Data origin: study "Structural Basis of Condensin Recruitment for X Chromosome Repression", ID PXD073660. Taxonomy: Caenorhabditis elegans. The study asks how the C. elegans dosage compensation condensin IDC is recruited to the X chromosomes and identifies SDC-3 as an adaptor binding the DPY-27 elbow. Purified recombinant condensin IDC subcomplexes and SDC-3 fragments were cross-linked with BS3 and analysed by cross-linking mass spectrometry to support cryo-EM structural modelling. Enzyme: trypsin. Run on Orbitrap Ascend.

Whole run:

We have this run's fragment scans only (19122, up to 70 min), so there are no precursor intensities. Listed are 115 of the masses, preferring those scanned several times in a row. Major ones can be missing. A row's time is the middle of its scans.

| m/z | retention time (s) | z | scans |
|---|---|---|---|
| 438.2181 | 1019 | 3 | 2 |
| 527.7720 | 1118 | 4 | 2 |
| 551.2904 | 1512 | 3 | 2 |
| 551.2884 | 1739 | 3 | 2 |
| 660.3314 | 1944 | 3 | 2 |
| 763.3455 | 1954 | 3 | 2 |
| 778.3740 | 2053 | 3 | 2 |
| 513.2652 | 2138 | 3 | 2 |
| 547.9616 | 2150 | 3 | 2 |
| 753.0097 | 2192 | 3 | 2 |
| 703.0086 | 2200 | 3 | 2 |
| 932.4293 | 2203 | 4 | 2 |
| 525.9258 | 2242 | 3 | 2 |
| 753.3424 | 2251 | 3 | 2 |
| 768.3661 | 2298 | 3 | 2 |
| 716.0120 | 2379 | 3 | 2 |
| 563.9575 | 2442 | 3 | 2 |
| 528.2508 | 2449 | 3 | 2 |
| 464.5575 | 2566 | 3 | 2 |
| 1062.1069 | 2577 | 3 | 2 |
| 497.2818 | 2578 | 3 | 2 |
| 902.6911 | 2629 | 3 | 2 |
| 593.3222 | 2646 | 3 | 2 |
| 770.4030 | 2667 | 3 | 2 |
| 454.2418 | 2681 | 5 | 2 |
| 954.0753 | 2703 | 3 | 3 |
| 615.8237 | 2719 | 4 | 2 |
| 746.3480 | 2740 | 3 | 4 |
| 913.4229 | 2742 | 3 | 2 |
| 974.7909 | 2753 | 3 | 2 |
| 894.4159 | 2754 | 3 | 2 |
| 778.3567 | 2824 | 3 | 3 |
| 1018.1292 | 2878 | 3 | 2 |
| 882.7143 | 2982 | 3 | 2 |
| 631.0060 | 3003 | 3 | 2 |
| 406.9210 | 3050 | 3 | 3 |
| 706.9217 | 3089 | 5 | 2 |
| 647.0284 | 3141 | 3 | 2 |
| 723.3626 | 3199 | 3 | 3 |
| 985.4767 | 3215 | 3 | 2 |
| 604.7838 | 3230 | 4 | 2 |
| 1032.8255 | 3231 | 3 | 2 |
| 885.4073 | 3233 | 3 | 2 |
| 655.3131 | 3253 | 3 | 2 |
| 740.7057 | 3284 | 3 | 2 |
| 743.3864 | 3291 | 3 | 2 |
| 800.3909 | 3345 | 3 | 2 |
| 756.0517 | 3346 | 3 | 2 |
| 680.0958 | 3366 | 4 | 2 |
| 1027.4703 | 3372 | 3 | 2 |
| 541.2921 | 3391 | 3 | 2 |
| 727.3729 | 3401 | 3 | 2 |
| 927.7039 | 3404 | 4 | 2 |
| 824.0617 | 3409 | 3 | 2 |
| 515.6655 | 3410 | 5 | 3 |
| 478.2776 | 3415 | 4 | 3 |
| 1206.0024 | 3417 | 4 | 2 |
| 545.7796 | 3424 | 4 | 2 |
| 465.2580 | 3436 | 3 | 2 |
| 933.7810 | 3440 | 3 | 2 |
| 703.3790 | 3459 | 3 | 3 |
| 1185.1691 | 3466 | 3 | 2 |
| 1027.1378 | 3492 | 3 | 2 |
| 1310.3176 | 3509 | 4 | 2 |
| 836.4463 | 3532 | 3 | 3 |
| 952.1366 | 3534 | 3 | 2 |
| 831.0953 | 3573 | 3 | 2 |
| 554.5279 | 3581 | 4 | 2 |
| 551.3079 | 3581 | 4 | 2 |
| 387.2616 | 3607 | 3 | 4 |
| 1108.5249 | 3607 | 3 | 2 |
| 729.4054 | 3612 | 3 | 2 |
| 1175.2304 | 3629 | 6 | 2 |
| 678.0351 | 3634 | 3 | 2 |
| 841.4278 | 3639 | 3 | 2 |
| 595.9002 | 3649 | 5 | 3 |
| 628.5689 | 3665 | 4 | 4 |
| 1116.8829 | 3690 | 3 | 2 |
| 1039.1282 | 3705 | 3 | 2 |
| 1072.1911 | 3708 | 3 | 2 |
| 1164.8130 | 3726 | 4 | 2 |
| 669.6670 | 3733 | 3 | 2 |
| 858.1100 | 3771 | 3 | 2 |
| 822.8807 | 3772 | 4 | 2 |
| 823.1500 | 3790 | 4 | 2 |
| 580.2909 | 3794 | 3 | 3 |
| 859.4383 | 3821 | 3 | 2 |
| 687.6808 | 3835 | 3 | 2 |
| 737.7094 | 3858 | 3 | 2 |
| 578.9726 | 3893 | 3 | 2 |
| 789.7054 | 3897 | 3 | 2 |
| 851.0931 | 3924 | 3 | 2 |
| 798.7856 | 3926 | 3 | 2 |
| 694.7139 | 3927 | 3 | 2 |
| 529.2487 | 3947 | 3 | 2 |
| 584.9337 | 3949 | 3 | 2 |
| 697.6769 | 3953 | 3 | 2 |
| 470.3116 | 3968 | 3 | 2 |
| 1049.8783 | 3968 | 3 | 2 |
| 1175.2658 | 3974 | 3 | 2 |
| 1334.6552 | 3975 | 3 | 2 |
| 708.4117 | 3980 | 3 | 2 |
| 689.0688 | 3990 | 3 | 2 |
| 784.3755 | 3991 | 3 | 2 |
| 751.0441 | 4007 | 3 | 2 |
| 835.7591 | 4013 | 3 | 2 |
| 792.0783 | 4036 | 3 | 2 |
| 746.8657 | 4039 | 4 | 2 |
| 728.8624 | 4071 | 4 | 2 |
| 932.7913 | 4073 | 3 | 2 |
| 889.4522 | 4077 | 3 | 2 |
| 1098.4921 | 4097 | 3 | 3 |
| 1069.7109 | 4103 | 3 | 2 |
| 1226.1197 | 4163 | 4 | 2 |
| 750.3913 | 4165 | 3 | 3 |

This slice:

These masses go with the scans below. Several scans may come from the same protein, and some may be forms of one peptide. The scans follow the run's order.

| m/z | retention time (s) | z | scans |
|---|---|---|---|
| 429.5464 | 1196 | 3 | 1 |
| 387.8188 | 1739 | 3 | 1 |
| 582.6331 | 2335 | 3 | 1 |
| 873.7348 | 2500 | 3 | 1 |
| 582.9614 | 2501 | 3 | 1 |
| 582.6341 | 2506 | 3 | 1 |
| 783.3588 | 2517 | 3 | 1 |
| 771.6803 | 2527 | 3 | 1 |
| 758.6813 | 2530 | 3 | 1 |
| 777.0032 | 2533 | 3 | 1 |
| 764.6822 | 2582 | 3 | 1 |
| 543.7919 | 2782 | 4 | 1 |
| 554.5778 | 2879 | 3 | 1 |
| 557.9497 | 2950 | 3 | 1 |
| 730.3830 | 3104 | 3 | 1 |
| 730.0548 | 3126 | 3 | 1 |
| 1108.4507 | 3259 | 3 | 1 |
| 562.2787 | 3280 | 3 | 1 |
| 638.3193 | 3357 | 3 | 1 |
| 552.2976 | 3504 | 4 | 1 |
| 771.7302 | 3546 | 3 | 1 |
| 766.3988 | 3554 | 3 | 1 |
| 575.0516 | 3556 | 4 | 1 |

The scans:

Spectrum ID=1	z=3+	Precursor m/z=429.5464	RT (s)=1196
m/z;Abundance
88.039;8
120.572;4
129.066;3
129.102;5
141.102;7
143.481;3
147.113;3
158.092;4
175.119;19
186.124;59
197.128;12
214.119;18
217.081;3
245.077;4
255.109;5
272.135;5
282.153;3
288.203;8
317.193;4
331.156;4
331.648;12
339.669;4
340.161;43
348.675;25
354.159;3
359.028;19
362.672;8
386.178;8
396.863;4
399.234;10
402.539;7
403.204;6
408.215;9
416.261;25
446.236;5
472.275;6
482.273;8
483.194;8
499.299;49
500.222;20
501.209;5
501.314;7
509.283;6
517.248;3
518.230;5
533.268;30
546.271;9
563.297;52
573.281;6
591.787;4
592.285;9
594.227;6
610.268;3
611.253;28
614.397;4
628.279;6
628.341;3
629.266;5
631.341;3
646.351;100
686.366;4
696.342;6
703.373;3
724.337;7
Candidate: DRNNQ(-nh3)IM(ox)QLR
Chance of being right: 0.65
Lower-ranked matches: DRNN(-nh3)QIM(ox)QLR (prob. 0.05)
Same sequence; the site is what is uncertain.
Protein: Condensin complex subunit 1 (dpy-28, Q9U2M1), if the peptide is right
Ions assigned under the best match: 88.039 = a1 | 158.092 = y1-17 | 175.119 = y1 | 255.109 = b2-17 | 272.135 = b2 | 282.153 = y4^2 | 288.203 = y2 | 354.159 = b6-17^2 | 362.672 = b6^2 | 386.178 = b3 | 399.234 = y3-17 | 408.215 = precursor-64^3 | 416.261 = y3 | 483.194 = b4-17 | 499.299 = y4-64 | 500.222 = b4 | 546.271 = y4-17 | 563.297 = y4 | 594.227 = b5-17 | 611.253 = b5 | 696.342 = a6 | 724.337 = b6

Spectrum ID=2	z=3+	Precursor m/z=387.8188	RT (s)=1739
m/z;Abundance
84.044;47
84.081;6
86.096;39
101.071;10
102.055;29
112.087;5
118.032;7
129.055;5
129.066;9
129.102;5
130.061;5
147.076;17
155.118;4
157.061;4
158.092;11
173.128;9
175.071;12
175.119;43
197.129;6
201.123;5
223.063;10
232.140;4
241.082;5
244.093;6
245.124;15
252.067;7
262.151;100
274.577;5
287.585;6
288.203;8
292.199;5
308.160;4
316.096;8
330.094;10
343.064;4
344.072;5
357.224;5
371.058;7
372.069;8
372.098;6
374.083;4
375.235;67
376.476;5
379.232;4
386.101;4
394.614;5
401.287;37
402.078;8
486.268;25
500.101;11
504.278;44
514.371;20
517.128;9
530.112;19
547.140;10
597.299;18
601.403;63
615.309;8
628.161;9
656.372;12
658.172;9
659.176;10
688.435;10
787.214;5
Candidate: M(ox)SIEQELSR and an iron(III) ion in place of three protons (+52.911 Da), position not fixed by the fragments
Chance of being right: 0.90
Lower-ranked matches: none
Protein: Condensin complex subunit 1 (dpy-28, Q9U2M1)
Ions assigned: 84.044 = immonium E-18 | 86.096 = immonium L/I | 101.071 = immonium Q | 102.055 = immonium E | 112.087 = immonium R-17 | 158.092 = y1-17 | 173.128 = int(SI-28) | 175.119 = y1 | 201.123 = int(SI) | 245.124 = y2-17 | 262.151 = y2 | 308.160 = y5-17^2 | 357.224 = y3-18 | 375.235 = y3 | 486.268 = y4-18 | 504.278 = y4 | 530.112 = b4 | 615.309 = y5-17 | 658.172 = b5 | 787.214 = b6

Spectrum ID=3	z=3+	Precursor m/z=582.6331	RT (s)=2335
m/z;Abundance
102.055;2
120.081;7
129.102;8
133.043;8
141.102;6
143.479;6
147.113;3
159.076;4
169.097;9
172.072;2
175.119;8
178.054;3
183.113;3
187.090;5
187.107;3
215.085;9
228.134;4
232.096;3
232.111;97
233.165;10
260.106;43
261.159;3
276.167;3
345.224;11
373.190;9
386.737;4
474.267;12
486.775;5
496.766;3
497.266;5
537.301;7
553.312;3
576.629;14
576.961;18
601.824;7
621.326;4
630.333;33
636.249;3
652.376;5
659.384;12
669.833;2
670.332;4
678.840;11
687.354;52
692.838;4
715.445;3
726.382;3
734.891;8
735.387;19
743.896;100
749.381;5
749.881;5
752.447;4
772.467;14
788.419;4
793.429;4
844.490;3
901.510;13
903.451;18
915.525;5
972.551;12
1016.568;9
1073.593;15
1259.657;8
Candidate: C(cam)VLNGETAEIK(cam)EGIR
Chance of being right: 0.90
Lower-ranked matches: none
Protein: Condensin complex subunit 1 (dpy-28, Q9U2M1)
Ions assigned: 102.055 = immonium E | 133.043 = a1 | 172.072 = int(NG) | 175.119 = y1 | 228.134 = int(LN) | 232.111 = a2 | 260.106 = b2 | 345.224 = y3 | 373.190 = b3 | 386.737 = y6^2 | 474.267 = y4 | 486.775 = y8^2 | 537.301 = y9^2 | 576.629 = precursor-18^3 | 576.961 = precursor-17^3 | 601.824 = y10^2 | 621.326 = y11-18^2 | 630.333 = y11^2 | 659.384 = y5 | 678.840 = y12-17^2 | 687.354 = y12^2 | 734.891 = y13-18^2 | 735.387 = y13-17^2 | 743.896 = y13^2 | 772.467 = y6 | 793.429 = y14^2 | 901.510 = y7 | 972.551 = y8 | 1073.593 = y9 | 1259.657 = y11

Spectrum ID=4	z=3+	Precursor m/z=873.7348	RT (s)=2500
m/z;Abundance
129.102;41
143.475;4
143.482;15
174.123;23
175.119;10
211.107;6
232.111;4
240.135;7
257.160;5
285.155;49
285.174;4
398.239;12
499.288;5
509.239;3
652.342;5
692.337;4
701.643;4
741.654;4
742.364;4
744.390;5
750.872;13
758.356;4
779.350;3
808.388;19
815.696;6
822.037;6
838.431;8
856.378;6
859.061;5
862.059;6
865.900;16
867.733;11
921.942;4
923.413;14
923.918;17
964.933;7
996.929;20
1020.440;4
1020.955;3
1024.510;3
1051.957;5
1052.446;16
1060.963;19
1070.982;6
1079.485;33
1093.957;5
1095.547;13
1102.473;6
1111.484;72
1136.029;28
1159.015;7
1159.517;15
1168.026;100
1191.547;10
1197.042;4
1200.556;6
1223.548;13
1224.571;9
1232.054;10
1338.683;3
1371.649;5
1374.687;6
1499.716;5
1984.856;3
Candidate: (cam)-VQLTQM(ox)DDDQLLENEQEARDR
Chance of being right: 0.85
Lower-ranked matches: none
Protein: Condensin complex subunit 1 (dpy-28, Q9U2M1)
Ions assigned: 129.102 = a1 | 175.119 = y1 | 257.160 = a2 | 285.155 = b2 | 398.239 = b3 | 499.288 = b4 | 509.239 = y8^2 | 742.364 = y12-17^2 | 750.872 = y12^2 | 808.388 = y13^2 | 865.900 = y14^2 | 867.733 = precursor-18^3 | 923.413 = y15^2 | 923.918 = y15^2 iso1 | 964.933 = y16-64^2 | 996.929 = y16^2 | 1051.957 = y17-18^2 | 1052.446 = y17-17^2 | 1060.963 = y17^2 | 1079.485 = y18-64^2 | 1102.473 = y18-18^2 | 1111.484 = y18^2 | 1136.029 = y19-64^2 | 1159.015 = y19-18^2 | 1159.517 = y19-17^2 | 1168.026 = y19^2 | 1223.548 = y20-17^2 | 1232.054 = y20^2

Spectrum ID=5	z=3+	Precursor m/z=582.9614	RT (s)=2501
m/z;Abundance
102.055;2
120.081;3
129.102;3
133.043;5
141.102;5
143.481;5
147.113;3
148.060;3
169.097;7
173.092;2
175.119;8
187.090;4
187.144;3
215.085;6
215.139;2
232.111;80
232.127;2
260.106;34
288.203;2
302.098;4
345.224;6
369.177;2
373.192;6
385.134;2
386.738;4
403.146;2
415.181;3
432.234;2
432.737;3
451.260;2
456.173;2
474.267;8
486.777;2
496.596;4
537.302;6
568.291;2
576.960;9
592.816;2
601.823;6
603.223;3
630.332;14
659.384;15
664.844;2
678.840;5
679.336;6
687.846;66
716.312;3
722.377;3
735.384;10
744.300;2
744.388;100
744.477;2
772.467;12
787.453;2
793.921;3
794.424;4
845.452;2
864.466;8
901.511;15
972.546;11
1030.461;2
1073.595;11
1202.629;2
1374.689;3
Candidate: none found

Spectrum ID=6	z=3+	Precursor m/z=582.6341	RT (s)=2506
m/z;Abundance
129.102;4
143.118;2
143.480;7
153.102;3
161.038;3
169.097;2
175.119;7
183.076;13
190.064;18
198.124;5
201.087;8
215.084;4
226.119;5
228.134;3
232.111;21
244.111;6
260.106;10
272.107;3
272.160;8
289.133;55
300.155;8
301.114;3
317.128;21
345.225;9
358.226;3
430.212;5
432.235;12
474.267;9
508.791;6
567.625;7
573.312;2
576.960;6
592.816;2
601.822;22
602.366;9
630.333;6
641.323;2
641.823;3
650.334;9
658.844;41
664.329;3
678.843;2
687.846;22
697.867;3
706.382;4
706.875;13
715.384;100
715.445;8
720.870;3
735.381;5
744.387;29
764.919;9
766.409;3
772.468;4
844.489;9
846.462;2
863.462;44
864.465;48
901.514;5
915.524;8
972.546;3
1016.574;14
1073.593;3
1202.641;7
The same precursor as scan 3, but 3 min later. A modification may sit on another residue here, which would move the fragments between the two sites. The peaks in common include that scan's y1, y3 and y4.
Candidate: (cam)-C(cam)VLNGETAEIKEGIR
Chance of being right: 0.70
Lower-ranked matches: none
Protein: Condensin complex subunit 1 (dpy-28, Q9U2M1), if the peptide is right
Ions assigned: 175.119 = y1 | 183.076 = int(AE-18) | 190.064 = a1 | 201.087 = int(AE) | 228.134 = int(LN) | 289.133 = a2 | 300.155 = int(EGI) | 301.114 = int(NGE) | 317.128 = b2 | 345.225 = y3 | 358.226 = y6^2 | 430.212 = b3 | 474.267 = y4 | 508.791 = y9^2 | 573.312 = y10^2 | 576.960 = precursor-17^3 | 592.816 = y11-18^2 | 601.822 = y11^2 | 602.366 = y5 | 650.334 = y12-17^2 | 658.844 = y12^2 | 706.382 = y13-18^2 | 706.875 = y13-17^2 | 715.384 = y13^2 | 715.445 = y6 | 764.919 = y14^2 | 844.489 = y7 | 915.524 = y8 | 1016.574 = y9 | 1202.641 = y11

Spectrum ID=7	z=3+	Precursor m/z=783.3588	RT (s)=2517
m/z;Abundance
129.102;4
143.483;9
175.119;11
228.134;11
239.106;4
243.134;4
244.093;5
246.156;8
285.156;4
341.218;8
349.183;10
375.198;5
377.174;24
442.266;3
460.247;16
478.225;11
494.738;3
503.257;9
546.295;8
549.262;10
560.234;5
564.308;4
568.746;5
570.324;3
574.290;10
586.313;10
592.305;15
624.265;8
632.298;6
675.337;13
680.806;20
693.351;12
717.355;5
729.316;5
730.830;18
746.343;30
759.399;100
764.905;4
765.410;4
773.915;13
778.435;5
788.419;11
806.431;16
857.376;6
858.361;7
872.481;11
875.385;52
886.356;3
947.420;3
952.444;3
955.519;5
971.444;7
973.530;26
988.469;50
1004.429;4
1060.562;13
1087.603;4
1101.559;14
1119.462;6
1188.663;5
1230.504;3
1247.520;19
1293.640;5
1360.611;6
Candidate: VQLTQM(ox)DDD(cam)QLLENEQEAR
Chance of being right: 0.40
Lower-ranked matches: VQLTQM(ox)D(cam)DDQLLENEQEAR (prob. 0.15); VQLTQM(ox)DD(cam)DQLLENEQEAR (prob. 0.15)
Same sequence; the site is what is uncertain.
Protein: Condensin complex subunit 1 (dpy-28, Q9U2M1), if the peptide is right
Ions assigned under the best match: 175.119 = y1 | 228.134 = b2 | 246.156 = y2 | 341.218 = b3 | 375.198 = y3 | 442.266 = b4 | 494.738 = y8^2 | 503.257 = y4 | 570.324 = b5 | 632.298 = y5 | 717.355 = b6 | 729.316 = y6-17 | 746.343 = y6 | 857.376 = y7-18 | 858.361 = y7-17 | 875.385 = y7 | 947.420 = b8 | 971.444 = y8-17 | 988.469 = y8 | 1004.429 = y16^2 | 1101.559 = y9 | 1119.462 = b9 | 1230.504 = b10-17 | 1247.520 = b10 | 1360.611 = b11

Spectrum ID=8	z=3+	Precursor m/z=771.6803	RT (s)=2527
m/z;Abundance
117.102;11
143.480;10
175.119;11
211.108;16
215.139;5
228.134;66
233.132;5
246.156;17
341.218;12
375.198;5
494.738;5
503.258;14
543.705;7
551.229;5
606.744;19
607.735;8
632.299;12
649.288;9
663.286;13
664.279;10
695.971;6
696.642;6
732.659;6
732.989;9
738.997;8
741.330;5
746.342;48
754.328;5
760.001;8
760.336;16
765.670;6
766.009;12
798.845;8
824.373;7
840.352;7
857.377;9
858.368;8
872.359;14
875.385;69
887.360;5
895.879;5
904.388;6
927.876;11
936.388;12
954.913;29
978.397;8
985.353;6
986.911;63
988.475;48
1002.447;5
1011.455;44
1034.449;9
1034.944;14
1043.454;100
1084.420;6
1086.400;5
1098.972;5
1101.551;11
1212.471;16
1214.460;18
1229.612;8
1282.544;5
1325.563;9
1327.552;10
Candidate: VQLTQM(ox)DDDQLLENEQEAR + a sodium ion in place of a proton (+21.982 Da) (site open)
Chance of being right: 0.90
Lower-ranked matches: none
Protein: Condensin complex subunit 1 (dpy-28, Q9U2M1)
Ions assigned: 175.119 = y1 | 211.108 = b2-17 | 215.139 = int(LT) | 228.134 = b2 | 246.156 = y2 | 341.218 = b3 | 375.198 = y3 | 494.738 = y8^2 | 503.258 = y4 | 632.299 = y5 | 695.971 = y17^3 | 741.330 = y12^2 | 746.342 = y6 | 765.670 = precursor-18^3 | 766.009 = precursor-17^3 | 798.845 = y13^2 | 857.377 = y7-18 | 872.359 = y14^2 | 875.385 = y7 | 904.388 = y15-64^2 | 927.876 = y15-17^2 | 936.388 = y15^2 | 954.913 = y16-64^2 | 978.397 = y16-17^2 | 986.911 = y16^2 | 988.475 = y8 | 1011.455 = y17-64^2 | 1034.449 = y17-18^2 | 1034.944 = y17-17^2 | 1043.454 = y17^2 | 1084.420 = b9 | 1098.972 = y18-17^2 | 1101.551 = y9 | 1212.471 = b10 | 1229.612 = y10 | 1325.563 = b11

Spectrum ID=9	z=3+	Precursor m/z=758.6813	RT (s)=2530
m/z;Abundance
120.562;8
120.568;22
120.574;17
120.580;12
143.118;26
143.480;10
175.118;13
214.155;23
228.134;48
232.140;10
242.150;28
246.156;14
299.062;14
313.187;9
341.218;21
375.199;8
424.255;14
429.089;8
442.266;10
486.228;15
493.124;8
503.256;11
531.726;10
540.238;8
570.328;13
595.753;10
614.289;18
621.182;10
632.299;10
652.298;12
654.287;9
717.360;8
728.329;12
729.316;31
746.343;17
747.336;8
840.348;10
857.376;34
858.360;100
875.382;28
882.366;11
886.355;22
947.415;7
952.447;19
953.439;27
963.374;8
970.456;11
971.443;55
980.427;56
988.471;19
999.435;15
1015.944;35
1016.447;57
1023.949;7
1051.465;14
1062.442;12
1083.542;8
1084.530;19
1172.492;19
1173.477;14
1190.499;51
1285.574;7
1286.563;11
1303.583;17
Candidate: no reliable match

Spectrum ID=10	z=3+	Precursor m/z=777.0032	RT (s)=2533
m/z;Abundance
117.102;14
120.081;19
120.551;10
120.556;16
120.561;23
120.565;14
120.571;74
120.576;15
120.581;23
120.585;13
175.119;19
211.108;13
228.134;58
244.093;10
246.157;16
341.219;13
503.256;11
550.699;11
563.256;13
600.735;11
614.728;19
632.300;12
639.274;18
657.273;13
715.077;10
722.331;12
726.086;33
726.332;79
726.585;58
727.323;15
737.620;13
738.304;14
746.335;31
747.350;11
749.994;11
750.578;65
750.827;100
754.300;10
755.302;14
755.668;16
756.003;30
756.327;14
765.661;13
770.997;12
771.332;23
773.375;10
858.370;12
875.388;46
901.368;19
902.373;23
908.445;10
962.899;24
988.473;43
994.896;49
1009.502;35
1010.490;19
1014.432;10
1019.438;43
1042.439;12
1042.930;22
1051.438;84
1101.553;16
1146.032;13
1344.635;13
Compared with scan 8, this peptide measures about 15.97 Da heavier. Shared peaks include that scan's y1, y2, y4, y5, y6, y7, y8 and y9. Moved by the same mass, divided by the ion's charge: scan 8's y16^2 to 994.896, y17^2 to 1051.438.
Candidate: VQLTQM(ox)DDDQLLENEQEAR + a calcium ion in place of two protons (+37.947 Da) (site open)
Chance of being right: 0.90
Lower-ranked matches: none
Protein: Condensin complex subunit 1 (dpy-28, Q9U2M1)
Ions assigned: 175.119 = y1 | 211.108 = b2-17 | 228.134 = b2 | 246.157 = y2 | 341.219 = b3 | 503.256 = y4 | 632.300 = y5 | 746.335 = y6 | 755.668 = precursor-64^3 | 756.003 = precursor-64^3 iso1 | 770.997 = precursor-18^3 | 771.332 = precursor-17^3 | 875.388 = y7 | 962.899 = y16-64^2 | 988.473 = y8 | 994.896 = y16^2 | 1019.438 = y17-64^2 | 1042.439 = y17-18^2 | 1042.930 = y17-17^2 | 1051.438 = y17^2 | 1101.553 = y9 | 1344.635 = y11

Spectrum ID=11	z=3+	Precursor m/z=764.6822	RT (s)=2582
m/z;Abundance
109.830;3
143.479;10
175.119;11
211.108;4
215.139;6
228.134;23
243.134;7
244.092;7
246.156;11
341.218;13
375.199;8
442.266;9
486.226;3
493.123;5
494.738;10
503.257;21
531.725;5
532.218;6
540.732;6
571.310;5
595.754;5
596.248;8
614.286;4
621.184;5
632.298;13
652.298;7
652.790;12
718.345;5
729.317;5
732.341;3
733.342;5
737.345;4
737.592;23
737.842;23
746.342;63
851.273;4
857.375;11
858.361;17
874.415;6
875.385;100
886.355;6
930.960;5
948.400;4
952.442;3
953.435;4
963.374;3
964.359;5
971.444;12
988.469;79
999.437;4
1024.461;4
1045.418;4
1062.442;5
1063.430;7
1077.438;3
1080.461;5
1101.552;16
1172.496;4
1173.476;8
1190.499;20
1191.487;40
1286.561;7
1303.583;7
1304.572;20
Compared with scan 8, this peptide measures about 20.99 Da lighter. The peaks in common include that scan's y3, y4, y5, y6, y7, y8, y8^2 and y9. Moved by the same mass: that scan's b9 to 1063.430, b10 to 1191.487, b11 to 1304.572.
Candidate: VQLTQ(deam)M(ox)DDDQLLENEQEAR
Chance of being right: 0.98
Lower-ranked matches: none
Protein: Condensin complex subunit 1 (dpy-28, Q9U2M1)
Ions assigned: 175.119 = y1 | 211.108 = b2-17 | 215.139 = int(LT) | 228.134 = b2 | 243.134 = int(LE) | 244.092 = int(DQ) | 246.156 = y2 | 341.218 = b3 | 375.199 = y3 | 442.266 = b4 | 486.226 = y4-17 | 493.123 = int(M(ox)DDD) | 494.738 = y8^2 | 503.257 = y4 | 571.310 = b5 | 614.286 = y5-18 | 632.298 = y5 | 718.345 = b6 | 729.317 = y6-17 | 746.342 = y6 | 857.375 = y7-18 | 858.361 = y7-17 | 875.385 = y7 | 948.400 = b8 | 971.444 = y8-17 | 988.469 = y8 | 1045.418 = b9-18 | 1063.430 = b9 | 1101.552 = y9 | 1173.476 = b10-18 | 1191.487 = b10 | 1286.561 = b11-18 | 1304.572 = b11

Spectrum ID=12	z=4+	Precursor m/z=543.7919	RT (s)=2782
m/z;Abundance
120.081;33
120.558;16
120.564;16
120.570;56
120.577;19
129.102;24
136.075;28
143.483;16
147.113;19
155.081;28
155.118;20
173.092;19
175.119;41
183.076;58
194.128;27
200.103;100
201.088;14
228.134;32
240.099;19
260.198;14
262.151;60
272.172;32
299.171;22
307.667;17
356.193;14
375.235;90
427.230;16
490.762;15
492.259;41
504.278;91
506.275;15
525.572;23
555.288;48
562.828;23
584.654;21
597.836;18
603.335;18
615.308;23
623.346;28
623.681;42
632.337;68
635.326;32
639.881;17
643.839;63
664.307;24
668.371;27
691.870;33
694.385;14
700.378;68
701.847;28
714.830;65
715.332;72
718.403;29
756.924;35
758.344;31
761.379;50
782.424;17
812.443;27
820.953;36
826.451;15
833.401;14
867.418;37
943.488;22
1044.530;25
Candidate: no peptide assigned

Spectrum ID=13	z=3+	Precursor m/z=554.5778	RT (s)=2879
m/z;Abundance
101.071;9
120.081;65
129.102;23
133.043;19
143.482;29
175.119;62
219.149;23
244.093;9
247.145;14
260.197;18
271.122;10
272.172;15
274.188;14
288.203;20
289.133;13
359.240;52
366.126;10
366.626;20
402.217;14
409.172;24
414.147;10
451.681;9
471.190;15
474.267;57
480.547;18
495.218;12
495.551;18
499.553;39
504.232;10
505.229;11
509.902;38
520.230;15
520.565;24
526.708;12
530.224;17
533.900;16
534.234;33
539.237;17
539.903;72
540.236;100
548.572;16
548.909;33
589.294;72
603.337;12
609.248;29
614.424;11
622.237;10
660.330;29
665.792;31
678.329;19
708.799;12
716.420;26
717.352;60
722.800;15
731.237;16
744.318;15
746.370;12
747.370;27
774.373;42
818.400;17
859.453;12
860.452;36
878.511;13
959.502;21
Candidate: C(cam)KLFEITGADDAIR with an iron(III) ion in place of three protons (+52.911 Da) (unlocalised)
Chance of being right: 0.90
Lower-ranked matches: none
Protein: Condensin complex subunit 1 (dpy-28, Q9U2M1)
Ions assigned: 120.081 = immonium F | 133.043 = a1 | 175.119 = y1 | 244.093 = int(GAD) | 271.122 = b2-18 | 288.203 = y2 | 289.133 = b2 | 359.240 = y3 | 366.126 = b5^2 | 402.217 = b3 | 474.267 = y4 | 548.572 = precursor-18^3 | 589.294 = y5 | 660.330 = y6 | 717.352 = y7 | 731.237 = b5 | 818.400 = y8

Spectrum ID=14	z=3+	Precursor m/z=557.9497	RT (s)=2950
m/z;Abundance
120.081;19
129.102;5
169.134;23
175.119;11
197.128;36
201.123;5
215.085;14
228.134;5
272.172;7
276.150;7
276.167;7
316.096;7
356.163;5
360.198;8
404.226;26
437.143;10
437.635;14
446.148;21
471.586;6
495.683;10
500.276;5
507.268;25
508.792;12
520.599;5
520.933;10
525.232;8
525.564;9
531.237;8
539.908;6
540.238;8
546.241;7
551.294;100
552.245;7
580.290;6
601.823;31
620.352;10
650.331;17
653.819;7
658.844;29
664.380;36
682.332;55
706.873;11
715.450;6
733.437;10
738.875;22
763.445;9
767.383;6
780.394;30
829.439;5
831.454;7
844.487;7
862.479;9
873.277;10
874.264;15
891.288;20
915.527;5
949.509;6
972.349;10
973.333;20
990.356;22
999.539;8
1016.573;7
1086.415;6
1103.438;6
Candidate: no confident match

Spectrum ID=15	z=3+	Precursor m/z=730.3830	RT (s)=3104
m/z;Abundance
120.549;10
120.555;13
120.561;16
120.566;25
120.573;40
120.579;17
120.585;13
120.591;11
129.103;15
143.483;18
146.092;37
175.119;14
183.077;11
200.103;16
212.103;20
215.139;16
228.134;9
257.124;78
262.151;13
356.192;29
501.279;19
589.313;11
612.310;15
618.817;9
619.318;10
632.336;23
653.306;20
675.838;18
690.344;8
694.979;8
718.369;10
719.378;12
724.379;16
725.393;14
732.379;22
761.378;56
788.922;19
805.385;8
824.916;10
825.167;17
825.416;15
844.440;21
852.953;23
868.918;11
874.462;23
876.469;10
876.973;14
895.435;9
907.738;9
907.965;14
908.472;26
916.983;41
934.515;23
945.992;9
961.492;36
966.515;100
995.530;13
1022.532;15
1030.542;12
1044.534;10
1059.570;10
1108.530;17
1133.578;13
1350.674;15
Candidate: not identified

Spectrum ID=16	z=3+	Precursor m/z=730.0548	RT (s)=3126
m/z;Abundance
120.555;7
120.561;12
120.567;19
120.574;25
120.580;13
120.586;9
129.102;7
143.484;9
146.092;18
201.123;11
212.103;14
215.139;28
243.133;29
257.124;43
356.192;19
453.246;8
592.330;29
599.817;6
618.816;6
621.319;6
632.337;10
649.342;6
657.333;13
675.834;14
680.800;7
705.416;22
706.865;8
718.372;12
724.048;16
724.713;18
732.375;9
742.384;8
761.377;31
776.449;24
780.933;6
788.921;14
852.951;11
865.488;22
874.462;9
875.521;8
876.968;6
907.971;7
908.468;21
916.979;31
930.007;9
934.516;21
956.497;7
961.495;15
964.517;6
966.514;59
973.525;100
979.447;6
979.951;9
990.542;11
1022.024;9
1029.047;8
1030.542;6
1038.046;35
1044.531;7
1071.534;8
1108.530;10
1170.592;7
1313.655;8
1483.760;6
Candidate: (cam)-AQVQQLINKM(ox)SIEQELSR
Chance of being right: 0.80
Lower-ranked matches: none
Protein: Condensin complex subunit 1 (dpy-28, Q9U2M1), if the peptide is right
Ions assigned: 257.124 = b2 | 356.192 = b3 | 618.816 = y10^2 | 632.337 = y5 | 675.834 = y11^2 | 724.048 = precursor-18^3 | 732.375 = y12^2 | 761.377 = y6 | 788.921 = y13^2 | 852.951 = y14^2 | 874.462 = y7 | 907.971 = y15-18^2 | 908.468 = y15-17^2 | 916.979 = y15^2 | 934.516 = b8-18 | 961.495 = y8 | 966.514 = y16^2 | 1022.024 = y17-17^2 | 1030.542 = y17^2 | 1044.531 = y9-64 | 1108.530 = y9

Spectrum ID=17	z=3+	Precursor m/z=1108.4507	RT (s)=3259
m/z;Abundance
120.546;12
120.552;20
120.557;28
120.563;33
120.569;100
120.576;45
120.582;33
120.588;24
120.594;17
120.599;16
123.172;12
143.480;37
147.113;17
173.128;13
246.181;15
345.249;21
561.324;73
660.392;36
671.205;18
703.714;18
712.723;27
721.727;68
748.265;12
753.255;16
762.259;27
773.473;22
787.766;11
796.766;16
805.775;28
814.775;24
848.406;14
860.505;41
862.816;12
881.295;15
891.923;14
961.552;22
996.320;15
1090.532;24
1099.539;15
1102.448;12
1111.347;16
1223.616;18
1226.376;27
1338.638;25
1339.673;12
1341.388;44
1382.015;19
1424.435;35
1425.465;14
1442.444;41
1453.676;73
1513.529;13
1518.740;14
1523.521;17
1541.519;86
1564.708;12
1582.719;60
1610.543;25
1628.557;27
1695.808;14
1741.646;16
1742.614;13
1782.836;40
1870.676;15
Candidate: RSDDM(diox)EDDDDDTVSLEDDDM(ox)TSLVSEVVK
Chance of being right: 0.85
Lower-ranked matches: none
Protein: Condensin complex subunit 1 (dpy-28, Q9U2M1)
Ions assigned: 147.113 = y1 | 173.128 = y3^2 | 246.181 = y2 | 345.249 = y3 | 561.324 = y5 | 660.392 = y6 | 671.205 = b11^2 | 712.723 = b12-18^2 | 721.727 = b12^2 | 762.259 = b13-18^2 | 773.473 = y7 | 805.775 = b14-18^2 | 814.775 = b14^2 | 848.406 = y15^2 | 860.505 = y8 | 862.816 = b15-17^2 | 881.295 = b7 | 891.923 = y16^2 | 961.552 = y9 | 996.320 = b8 | 1102.448 = precursor-18^3 | 1111.347 = b9 | 1223.616 = y11 | 1226.376 = b10 | 1338.638 = y12 | 1341.388 = b11 | 1382.015 = b24^2 | 1424.435 = b12-18 | 1442.444 = b12 | 1453.676 = y13 | 1513.529 = a13 | 1523.521 = b13-18 | 1541.519 = b13 | 1564.708 = y14-18 | 1582.719 = y14 | 1610.543 = b14-18 | 1628.557 = b14 | 1695.808 = y15 | 1741.646 = b15 | 1782.836 = y16 | 1870.676 = b16

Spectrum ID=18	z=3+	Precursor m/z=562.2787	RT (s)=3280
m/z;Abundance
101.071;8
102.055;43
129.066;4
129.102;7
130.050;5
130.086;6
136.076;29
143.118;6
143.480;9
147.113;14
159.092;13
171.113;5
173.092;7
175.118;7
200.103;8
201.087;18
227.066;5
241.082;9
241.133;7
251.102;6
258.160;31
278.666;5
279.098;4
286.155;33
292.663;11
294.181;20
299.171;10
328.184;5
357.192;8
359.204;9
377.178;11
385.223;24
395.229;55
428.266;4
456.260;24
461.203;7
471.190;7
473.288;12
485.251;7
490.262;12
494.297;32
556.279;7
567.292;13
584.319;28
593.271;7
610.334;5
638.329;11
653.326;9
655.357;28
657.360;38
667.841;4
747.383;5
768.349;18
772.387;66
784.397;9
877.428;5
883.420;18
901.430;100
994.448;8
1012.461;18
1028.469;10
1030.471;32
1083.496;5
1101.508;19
Candidate: WVVAQAEEDYVTFK
Chance of being right: 0.99
Lower-ranked matches: none
Protein: Condensin complex subunit 1 (dpy-28, Q9U2M1)
Ions assigned: 101.071 = immonium Q | 102.055 = immonium E | 129.102 = y1-18 | 130.086 = y1-17 | 136.076 = immonium Y | 143.118 = int(VA-28) | 147.113 = y1 | 159.092 = immonium W | 171.113 = int(VA) | 173.092 = int(AE-28) | 200.103 = int(AQ) | 201.087 = int(AE) | 251.102 = int(DY-28) | 258.160 = a2 | 279.098 = int(DY) | 286.155 = b2 | 294.181 = y2 | 299.171 = int(VAQ) | 385.223 = b3 | 395.229 = y3 | 428.266 = a4 | 456.260 = b4 | 494.297 = y4 | 556.279 = precursor-18^3 | 567.292 = b5-17 | 584.319 = b5 | 638.329 = b6-17 | 655.357 = b6 | 657.360 = y5 | 772.387 = y6 | 784.397 = b7 | 883.420 = y7-18 | 901.430 = y7 | 1012.461 = y8-18 | 1028.469 = b9 | 1030.471 = y8 | 1083.496 = y9-18 | 1101.508 = y9

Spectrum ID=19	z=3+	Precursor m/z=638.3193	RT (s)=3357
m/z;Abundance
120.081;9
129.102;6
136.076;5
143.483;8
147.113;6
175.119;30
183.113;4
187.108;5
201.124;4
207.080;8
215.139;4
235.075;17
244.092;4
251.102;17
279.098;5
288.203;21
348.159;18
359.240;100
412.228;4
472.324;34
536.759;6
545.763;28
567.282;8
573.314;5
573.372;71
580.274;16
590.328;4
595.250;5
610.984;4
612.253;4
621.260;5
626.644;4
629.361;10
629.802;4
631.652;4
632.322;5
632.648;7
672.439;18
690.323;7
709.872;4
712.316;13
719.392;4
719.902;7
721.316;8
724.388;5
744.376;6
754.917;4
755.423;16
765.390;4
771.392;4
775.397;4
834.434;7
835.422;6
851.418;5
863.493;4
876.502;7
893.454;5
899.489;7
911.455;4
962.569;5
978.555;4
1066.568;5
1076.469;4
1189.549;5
Candidate: M(ox)SIEQELSRC(triox)VTIALR
Chance of being right: 0.90
Lower-ranked matches: none
Protein: Condensin complex subunit 1 (dpy-28, Q9U2M1)
Ions assigned: 175.119 = y1 | 183.113 = int(SI-18) | 201.124 = int(SI) | 207.080 = a2 | 215.139 = int(TI) | 235.075 = b2 | 288.203 = y2 | 348.159 = b3 | 359.240 = y3 | 472.324 = y4 | 536.759 = b9-18^2 | 545.763 = b9^2 | 573.372 = y5 | 590.328 = y10^2 | 612.253 = b10-18^2 | 621.260 = b10^2 | 632.322 = precursor-18^3 | 632.648 = precursor-17^3 | 672.439 = y6 | 709.872 = y12-18^2 | 712.316 = b12-18^2 | 721.316 = b12^2 | 1066.568 = y9

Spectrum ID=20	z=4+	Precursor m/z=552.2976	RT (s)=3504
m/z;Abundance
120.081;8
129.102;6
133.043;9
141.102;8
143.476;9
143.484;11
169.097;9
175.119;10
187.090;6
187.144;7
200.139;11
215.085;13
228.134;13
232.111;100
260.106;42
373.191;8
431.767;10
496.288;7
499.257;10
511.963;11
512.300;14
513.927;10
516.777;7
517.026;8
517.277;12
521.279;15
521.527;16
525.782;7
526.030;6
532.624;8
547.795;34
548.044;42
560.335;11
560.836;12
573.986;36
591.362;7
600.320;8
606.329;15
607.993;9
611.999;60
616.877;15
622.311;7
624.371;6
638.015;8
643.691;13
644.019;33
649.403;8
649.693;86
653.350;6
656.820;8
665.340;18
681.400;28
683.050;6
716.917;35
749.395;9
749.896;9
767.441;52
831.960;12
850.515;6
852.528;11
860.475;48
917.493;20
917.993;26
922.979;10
Relative to scan 3, the neutral mass is about 460.28 Da heavier. Recurring here: scan 3's b2, b3 and y1. Moved by the same mass, divided by the ion's charge: that scan's y6^2 to 616.877 (y10^2 here), y8^2 to 716.917 (y12^2 here), y9^2 to 767.441 (y13^2 here), y10^2 to 831.960 (y14^2 here), y11^2 to 860.475 (y15^2 here).
Candidate: C(cam)VLNGETAEIKEGIRFLTR
Chance of being right: 0.99
Lower-ranked matches: none
Protein: Condensin complex subunit 1 (dpy-28, Q9U2M1)
Ions assigned: 120.081 = immonium F | 133.043 = a1 | 175.119 = y1 | 200.139 = int(LN-28) | 228.134 = int(LN) | 232.111 = a2 | 260.106 = b2 | 373.191 = b3 | 431.767 = y7^2 | 496.288 = y8^2 | 511.963 = y13^3 | 512.300 = y13^3 iso1 | 547.795 = precursor-18^4 | 548.044 = precursor-17^4 | 560.335 = y9^2 | 560.836 = y9^2 iso1 | 573.986 = y15^3 | 611.999 = y16^3 | 616.877 = y10^2 | 649.693 = y17^3 | 681.400 = y11^2 | 716.917 = y12^2 | 767.441 = y13^2 | 831.960 = y14^2 | 860.475 = y15^2 | 917.493 = y16^2 | 917.993 = y16^2 iso1

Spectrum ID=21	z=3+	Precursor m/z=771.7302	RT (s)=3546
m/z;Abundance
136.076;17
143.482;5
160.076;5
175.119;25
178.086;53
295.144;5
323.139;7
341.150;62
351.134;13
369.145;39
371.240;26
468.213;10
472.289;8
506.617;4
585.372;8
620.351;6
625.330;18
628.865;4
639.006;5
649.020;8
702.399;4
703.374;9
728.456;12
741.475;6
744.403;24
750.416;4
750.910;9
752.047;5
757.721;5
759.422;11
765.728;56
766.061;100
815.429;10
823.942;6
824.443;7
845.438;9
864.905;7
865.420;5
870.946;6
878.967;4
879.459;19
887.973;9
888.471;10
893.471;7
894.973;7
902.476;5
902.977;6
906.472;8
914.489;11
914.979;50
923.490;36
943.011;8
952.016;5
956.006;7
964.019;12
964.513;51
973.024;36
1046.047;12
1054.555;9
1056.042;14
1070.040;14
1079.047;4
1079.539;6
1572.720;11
Candidate: (ac)-YYVAQENFPFRDRIPSLR
Chance of being right: 0.75
Lower-ranked matches: none
Protein: Condensin complex subunit 1 (dpy-28, Q9U2M1), if the peptide is right
Ions assigned: 136.076 = immonium Y | 175.119 = y1 | 178.086 = a1 | 341.150 = a2 | 351.134 = b2-18 | 369.145 = b2 | 371.240 = y6^2 | 468.213 = b3 | 472.289 = y4 | 585.372 = y5 | 620.351 = y10-17^2 | 628.865 = y10^2 | 649.020 = y16^3 | 702.399 = y11^2 | 703.374 = y17^3 | 741.475 = y6 | 750.416 = y12-18^2 | 750.910 = y12-17^2 | 759.422 = y12^2 | 765.728 = precursor-18^3 | 766.061 = precursor-17^3 | 815.429 = y13-17^2 | 823.942 = y13^2 | 824.443 = y13^2 iso1 | 864.905 = b13^2 | 878.967 = y14-18^2 | 879.459 = y14-17^2 | 887.973 = y14^2 | 888.471 = y14^2 iso1 | 914.489 = y15-18^2 | 914.979 = y15-17^2 | 923.490 = y15^2 | 964.019 = y16-18^2 | 964.513 = y16-17^2 | 973.024 = y16^2 | 1046.047 = y17-17^2 | 1054.555 = y17^2 | 1070.040 = b17^2 | 1572.720 = b12

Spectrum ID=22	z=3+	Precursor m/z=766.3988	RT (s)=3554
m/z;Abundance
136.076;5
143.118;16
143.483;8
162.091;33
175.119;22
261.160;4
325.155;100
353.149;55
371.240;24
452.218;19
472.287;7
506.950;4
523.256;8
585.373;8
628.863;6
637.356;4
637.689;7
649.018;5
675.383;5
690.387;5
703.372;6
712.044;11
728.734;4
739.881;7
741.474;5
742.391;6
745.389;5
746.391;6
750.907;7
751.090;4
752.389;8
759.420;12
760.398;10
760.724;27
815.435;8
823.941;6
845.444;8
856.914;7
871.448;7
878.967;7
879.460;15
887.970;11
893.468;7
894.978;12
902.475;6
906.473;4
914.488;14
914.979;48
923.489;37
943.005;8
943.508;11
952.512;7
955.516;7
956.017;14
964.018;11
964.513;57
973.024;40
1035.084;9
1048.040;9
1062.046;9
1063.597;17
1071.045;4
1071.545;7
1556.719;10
Candidate: (+26)-YYVAQENFPFRDRIPSLR
Chance of being right: 0.80
Lower-ranked matches: none
Protein: Condensin complex subunit 1 (dpy-28, Q9U2M1), if the peptide is right
Ions assigned: 136.076 = immonium Y | 162.091 = a1 | 175.119 = y1 | 325.155 = a2 | 353.149 = b2 | 371.240 = y6^2 | 452.218 = b3 | 472.287 = y4 | 523.256 = b4 | 585.373 = y5 | 628.863 = y10^2 | 649.018 = y16^3 | 703.372 = y17^3 | 741.474 = y6 | 750.907 = y12-17^2 | 759.420 = y12^2 | 760.398 = precursor-18^3 | 760.724 = precursor-17^3 | 815.435 = y13-17^2 | 823.941 = y13^2 | 856.914 = b13^2 | 878.967 = y14-18^2 | 879.460 = y14-17^2 | 887.970 = y14^2 | 914.488 = y15-18^2 | 914.979 = y15-17^2 | 923.489 = y15^2 | 964.018 = y16-18^2 | 964.513 = y16-17^2 | 973.024 = y16^2 | 1062.046 = b17^2 | 1556.719 = b12

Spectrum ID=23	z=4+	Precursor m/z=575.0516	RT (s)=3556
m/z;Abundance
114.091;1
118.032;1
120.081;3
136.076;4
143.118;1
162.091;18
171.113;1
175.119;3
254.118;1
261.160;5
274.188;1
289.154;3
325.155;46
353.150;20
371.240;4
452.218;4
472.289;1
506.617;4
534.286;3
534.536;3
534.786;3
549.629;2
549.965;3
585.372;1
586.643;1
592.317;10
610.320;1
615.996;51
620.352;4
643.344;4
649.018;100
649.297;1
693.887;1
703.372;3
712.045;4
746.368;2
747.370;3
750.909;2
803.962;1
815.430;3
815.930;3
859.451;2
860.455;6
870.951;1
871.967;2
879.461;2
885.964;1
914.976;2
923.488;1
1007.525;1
Candidate: (+26)-YYVAQENFPFRDRIPSLR
Chance of being right: 0.85
Lower-ranked matches: none
Protein: Condensin complex subunit 1 (dpy-28, Q9U2M1)
Ions assigned: 120.081 = immonium F | 136.076 = immonium Y | 143.118 = int(VA-28) | 162.091 = a1 | 171.113 = int(VA) | 175.119 = y1 | 325.155 = a2 | 353.150 = b2 | 371.240 = y6^2 | 452.218 = b3 | 472.289 = y4 | 506.617 = y12^3 | 549.629 = y13^3 | 549.965 = y13^3 iso1 | 585.372 = y5 | 592.317 = y14^3 | 615.996 = y15^3 | 620.352 = y10-17^2 | 649.018 = y16^3 | 693.887 = y11-17^2 | 703.372 = y17^3 | 750.909 = y12-17^2 | 815.430 = y13-17^2 | 815.930 = y13-17^2 iso1 | 879.461 = y14-17^2 | 914.976 = y15-17^2 | 923.488 = y15^2

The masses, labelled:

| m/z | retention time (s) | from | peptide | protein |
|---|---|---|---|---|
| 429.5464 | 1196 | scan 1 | DRNNQ(-nh3)IM(ox)QLR (uncertain) | dpy-28, if the peptide is right |
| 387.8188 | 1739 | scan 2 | M(ox)SIEQELSR, carrying an iron(III) ion in place of three protons (+52.911 Da) at an undetermined site | dpy-28 |
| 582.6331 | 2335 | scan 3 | C(cam)VLNGETAEIK(cam)EGIR | dpy-28 |
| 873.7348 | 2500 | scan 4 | (cam)-VQLTQM(ox)DDDQLLENEQEARDR | dpy-28 |
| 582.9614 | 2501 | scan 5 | unknown | - |
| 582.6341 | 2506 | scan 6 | (cam)-C(cam)VLNGETAEIKEGIR (uncertain) | dpy-28, if the peptide is right |
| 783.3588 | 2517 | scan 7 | VQLTQM(ox)DDD(cam)QLLENEQEAR (only a guess) | dpy-28, if the peptide is right |
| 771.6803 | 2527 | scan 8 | VQLTQM(ox)DDDQLLENEQEAR and a sodium ion in place of a proton (+21.982 Da), position not fixed by the fragments | dpy-28 |
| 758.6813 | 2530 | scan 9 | unknown | - |
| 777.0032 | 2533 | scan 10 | VQLTQM(ox)DDDQLLENEQEAR, carrying a calcium ion in place of two protons (+37.947 Da) at an undetermined site | dpy-28 |
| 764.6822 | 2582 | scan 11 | VQLTQ(deam)M(ox)DDDQLLENEQEAR | dpy-28 |
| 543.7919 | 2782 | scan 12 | unknown | - |
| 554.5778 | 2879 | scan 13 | C(cam)KLFEITGADDAIR, carrying an iron(III) ion in place of three protons (+52.911 Da) at an undetermined site | dpy-28 |
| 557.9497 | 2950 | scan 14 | unknown | - |
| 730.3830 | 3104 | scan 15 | unknown | - |
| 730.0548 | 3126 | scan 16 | (cam)-AQVQQLINKM(ox)SIEQELSR (uncertain) | dpy-28, if the peptide is right |
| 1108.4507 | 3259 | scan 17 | RSDDM(diox)EDDDDDTVSLEDDDM(ox)TSLVSEVVK | dpy-28 |
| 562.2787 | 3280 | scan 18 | WVVAQAEEDYVTFK | dpy-28 |
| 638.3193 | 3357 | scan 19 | M(ox)SIEQELSRC(triox)VTIALR | dpy-28 |
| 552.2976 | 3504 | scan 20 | C(cam)VLNGETAEIKEGIRFLTR | dpy-28 |
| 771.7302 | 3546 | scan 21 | (ac)-YYVAQENFPFRDRIPSLR (uncertain) | dpy-28, if the peptide is right |
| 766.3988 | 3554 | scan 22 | (+26)-YYVAQENFPFRDRIPSLR (uncertain) | dpy-28, if the peptide is right |
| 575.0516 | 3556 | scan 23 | (+26)-YYVAQENFPFRDRIPSLR | dpy-28 |

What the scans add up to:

- Scans 2, 3, 4, 8, 10, 11, 13, 17, 18, 19, 20 and 23: 10 peptides of Condensin complex subunit 1 (dpy-28, Q9U2M1). These scans cover residues 590-607, 610-673 and 691-739 of its 1499 residues. Scans 1, 6, 7, 16, 21 and 22 may belong here too.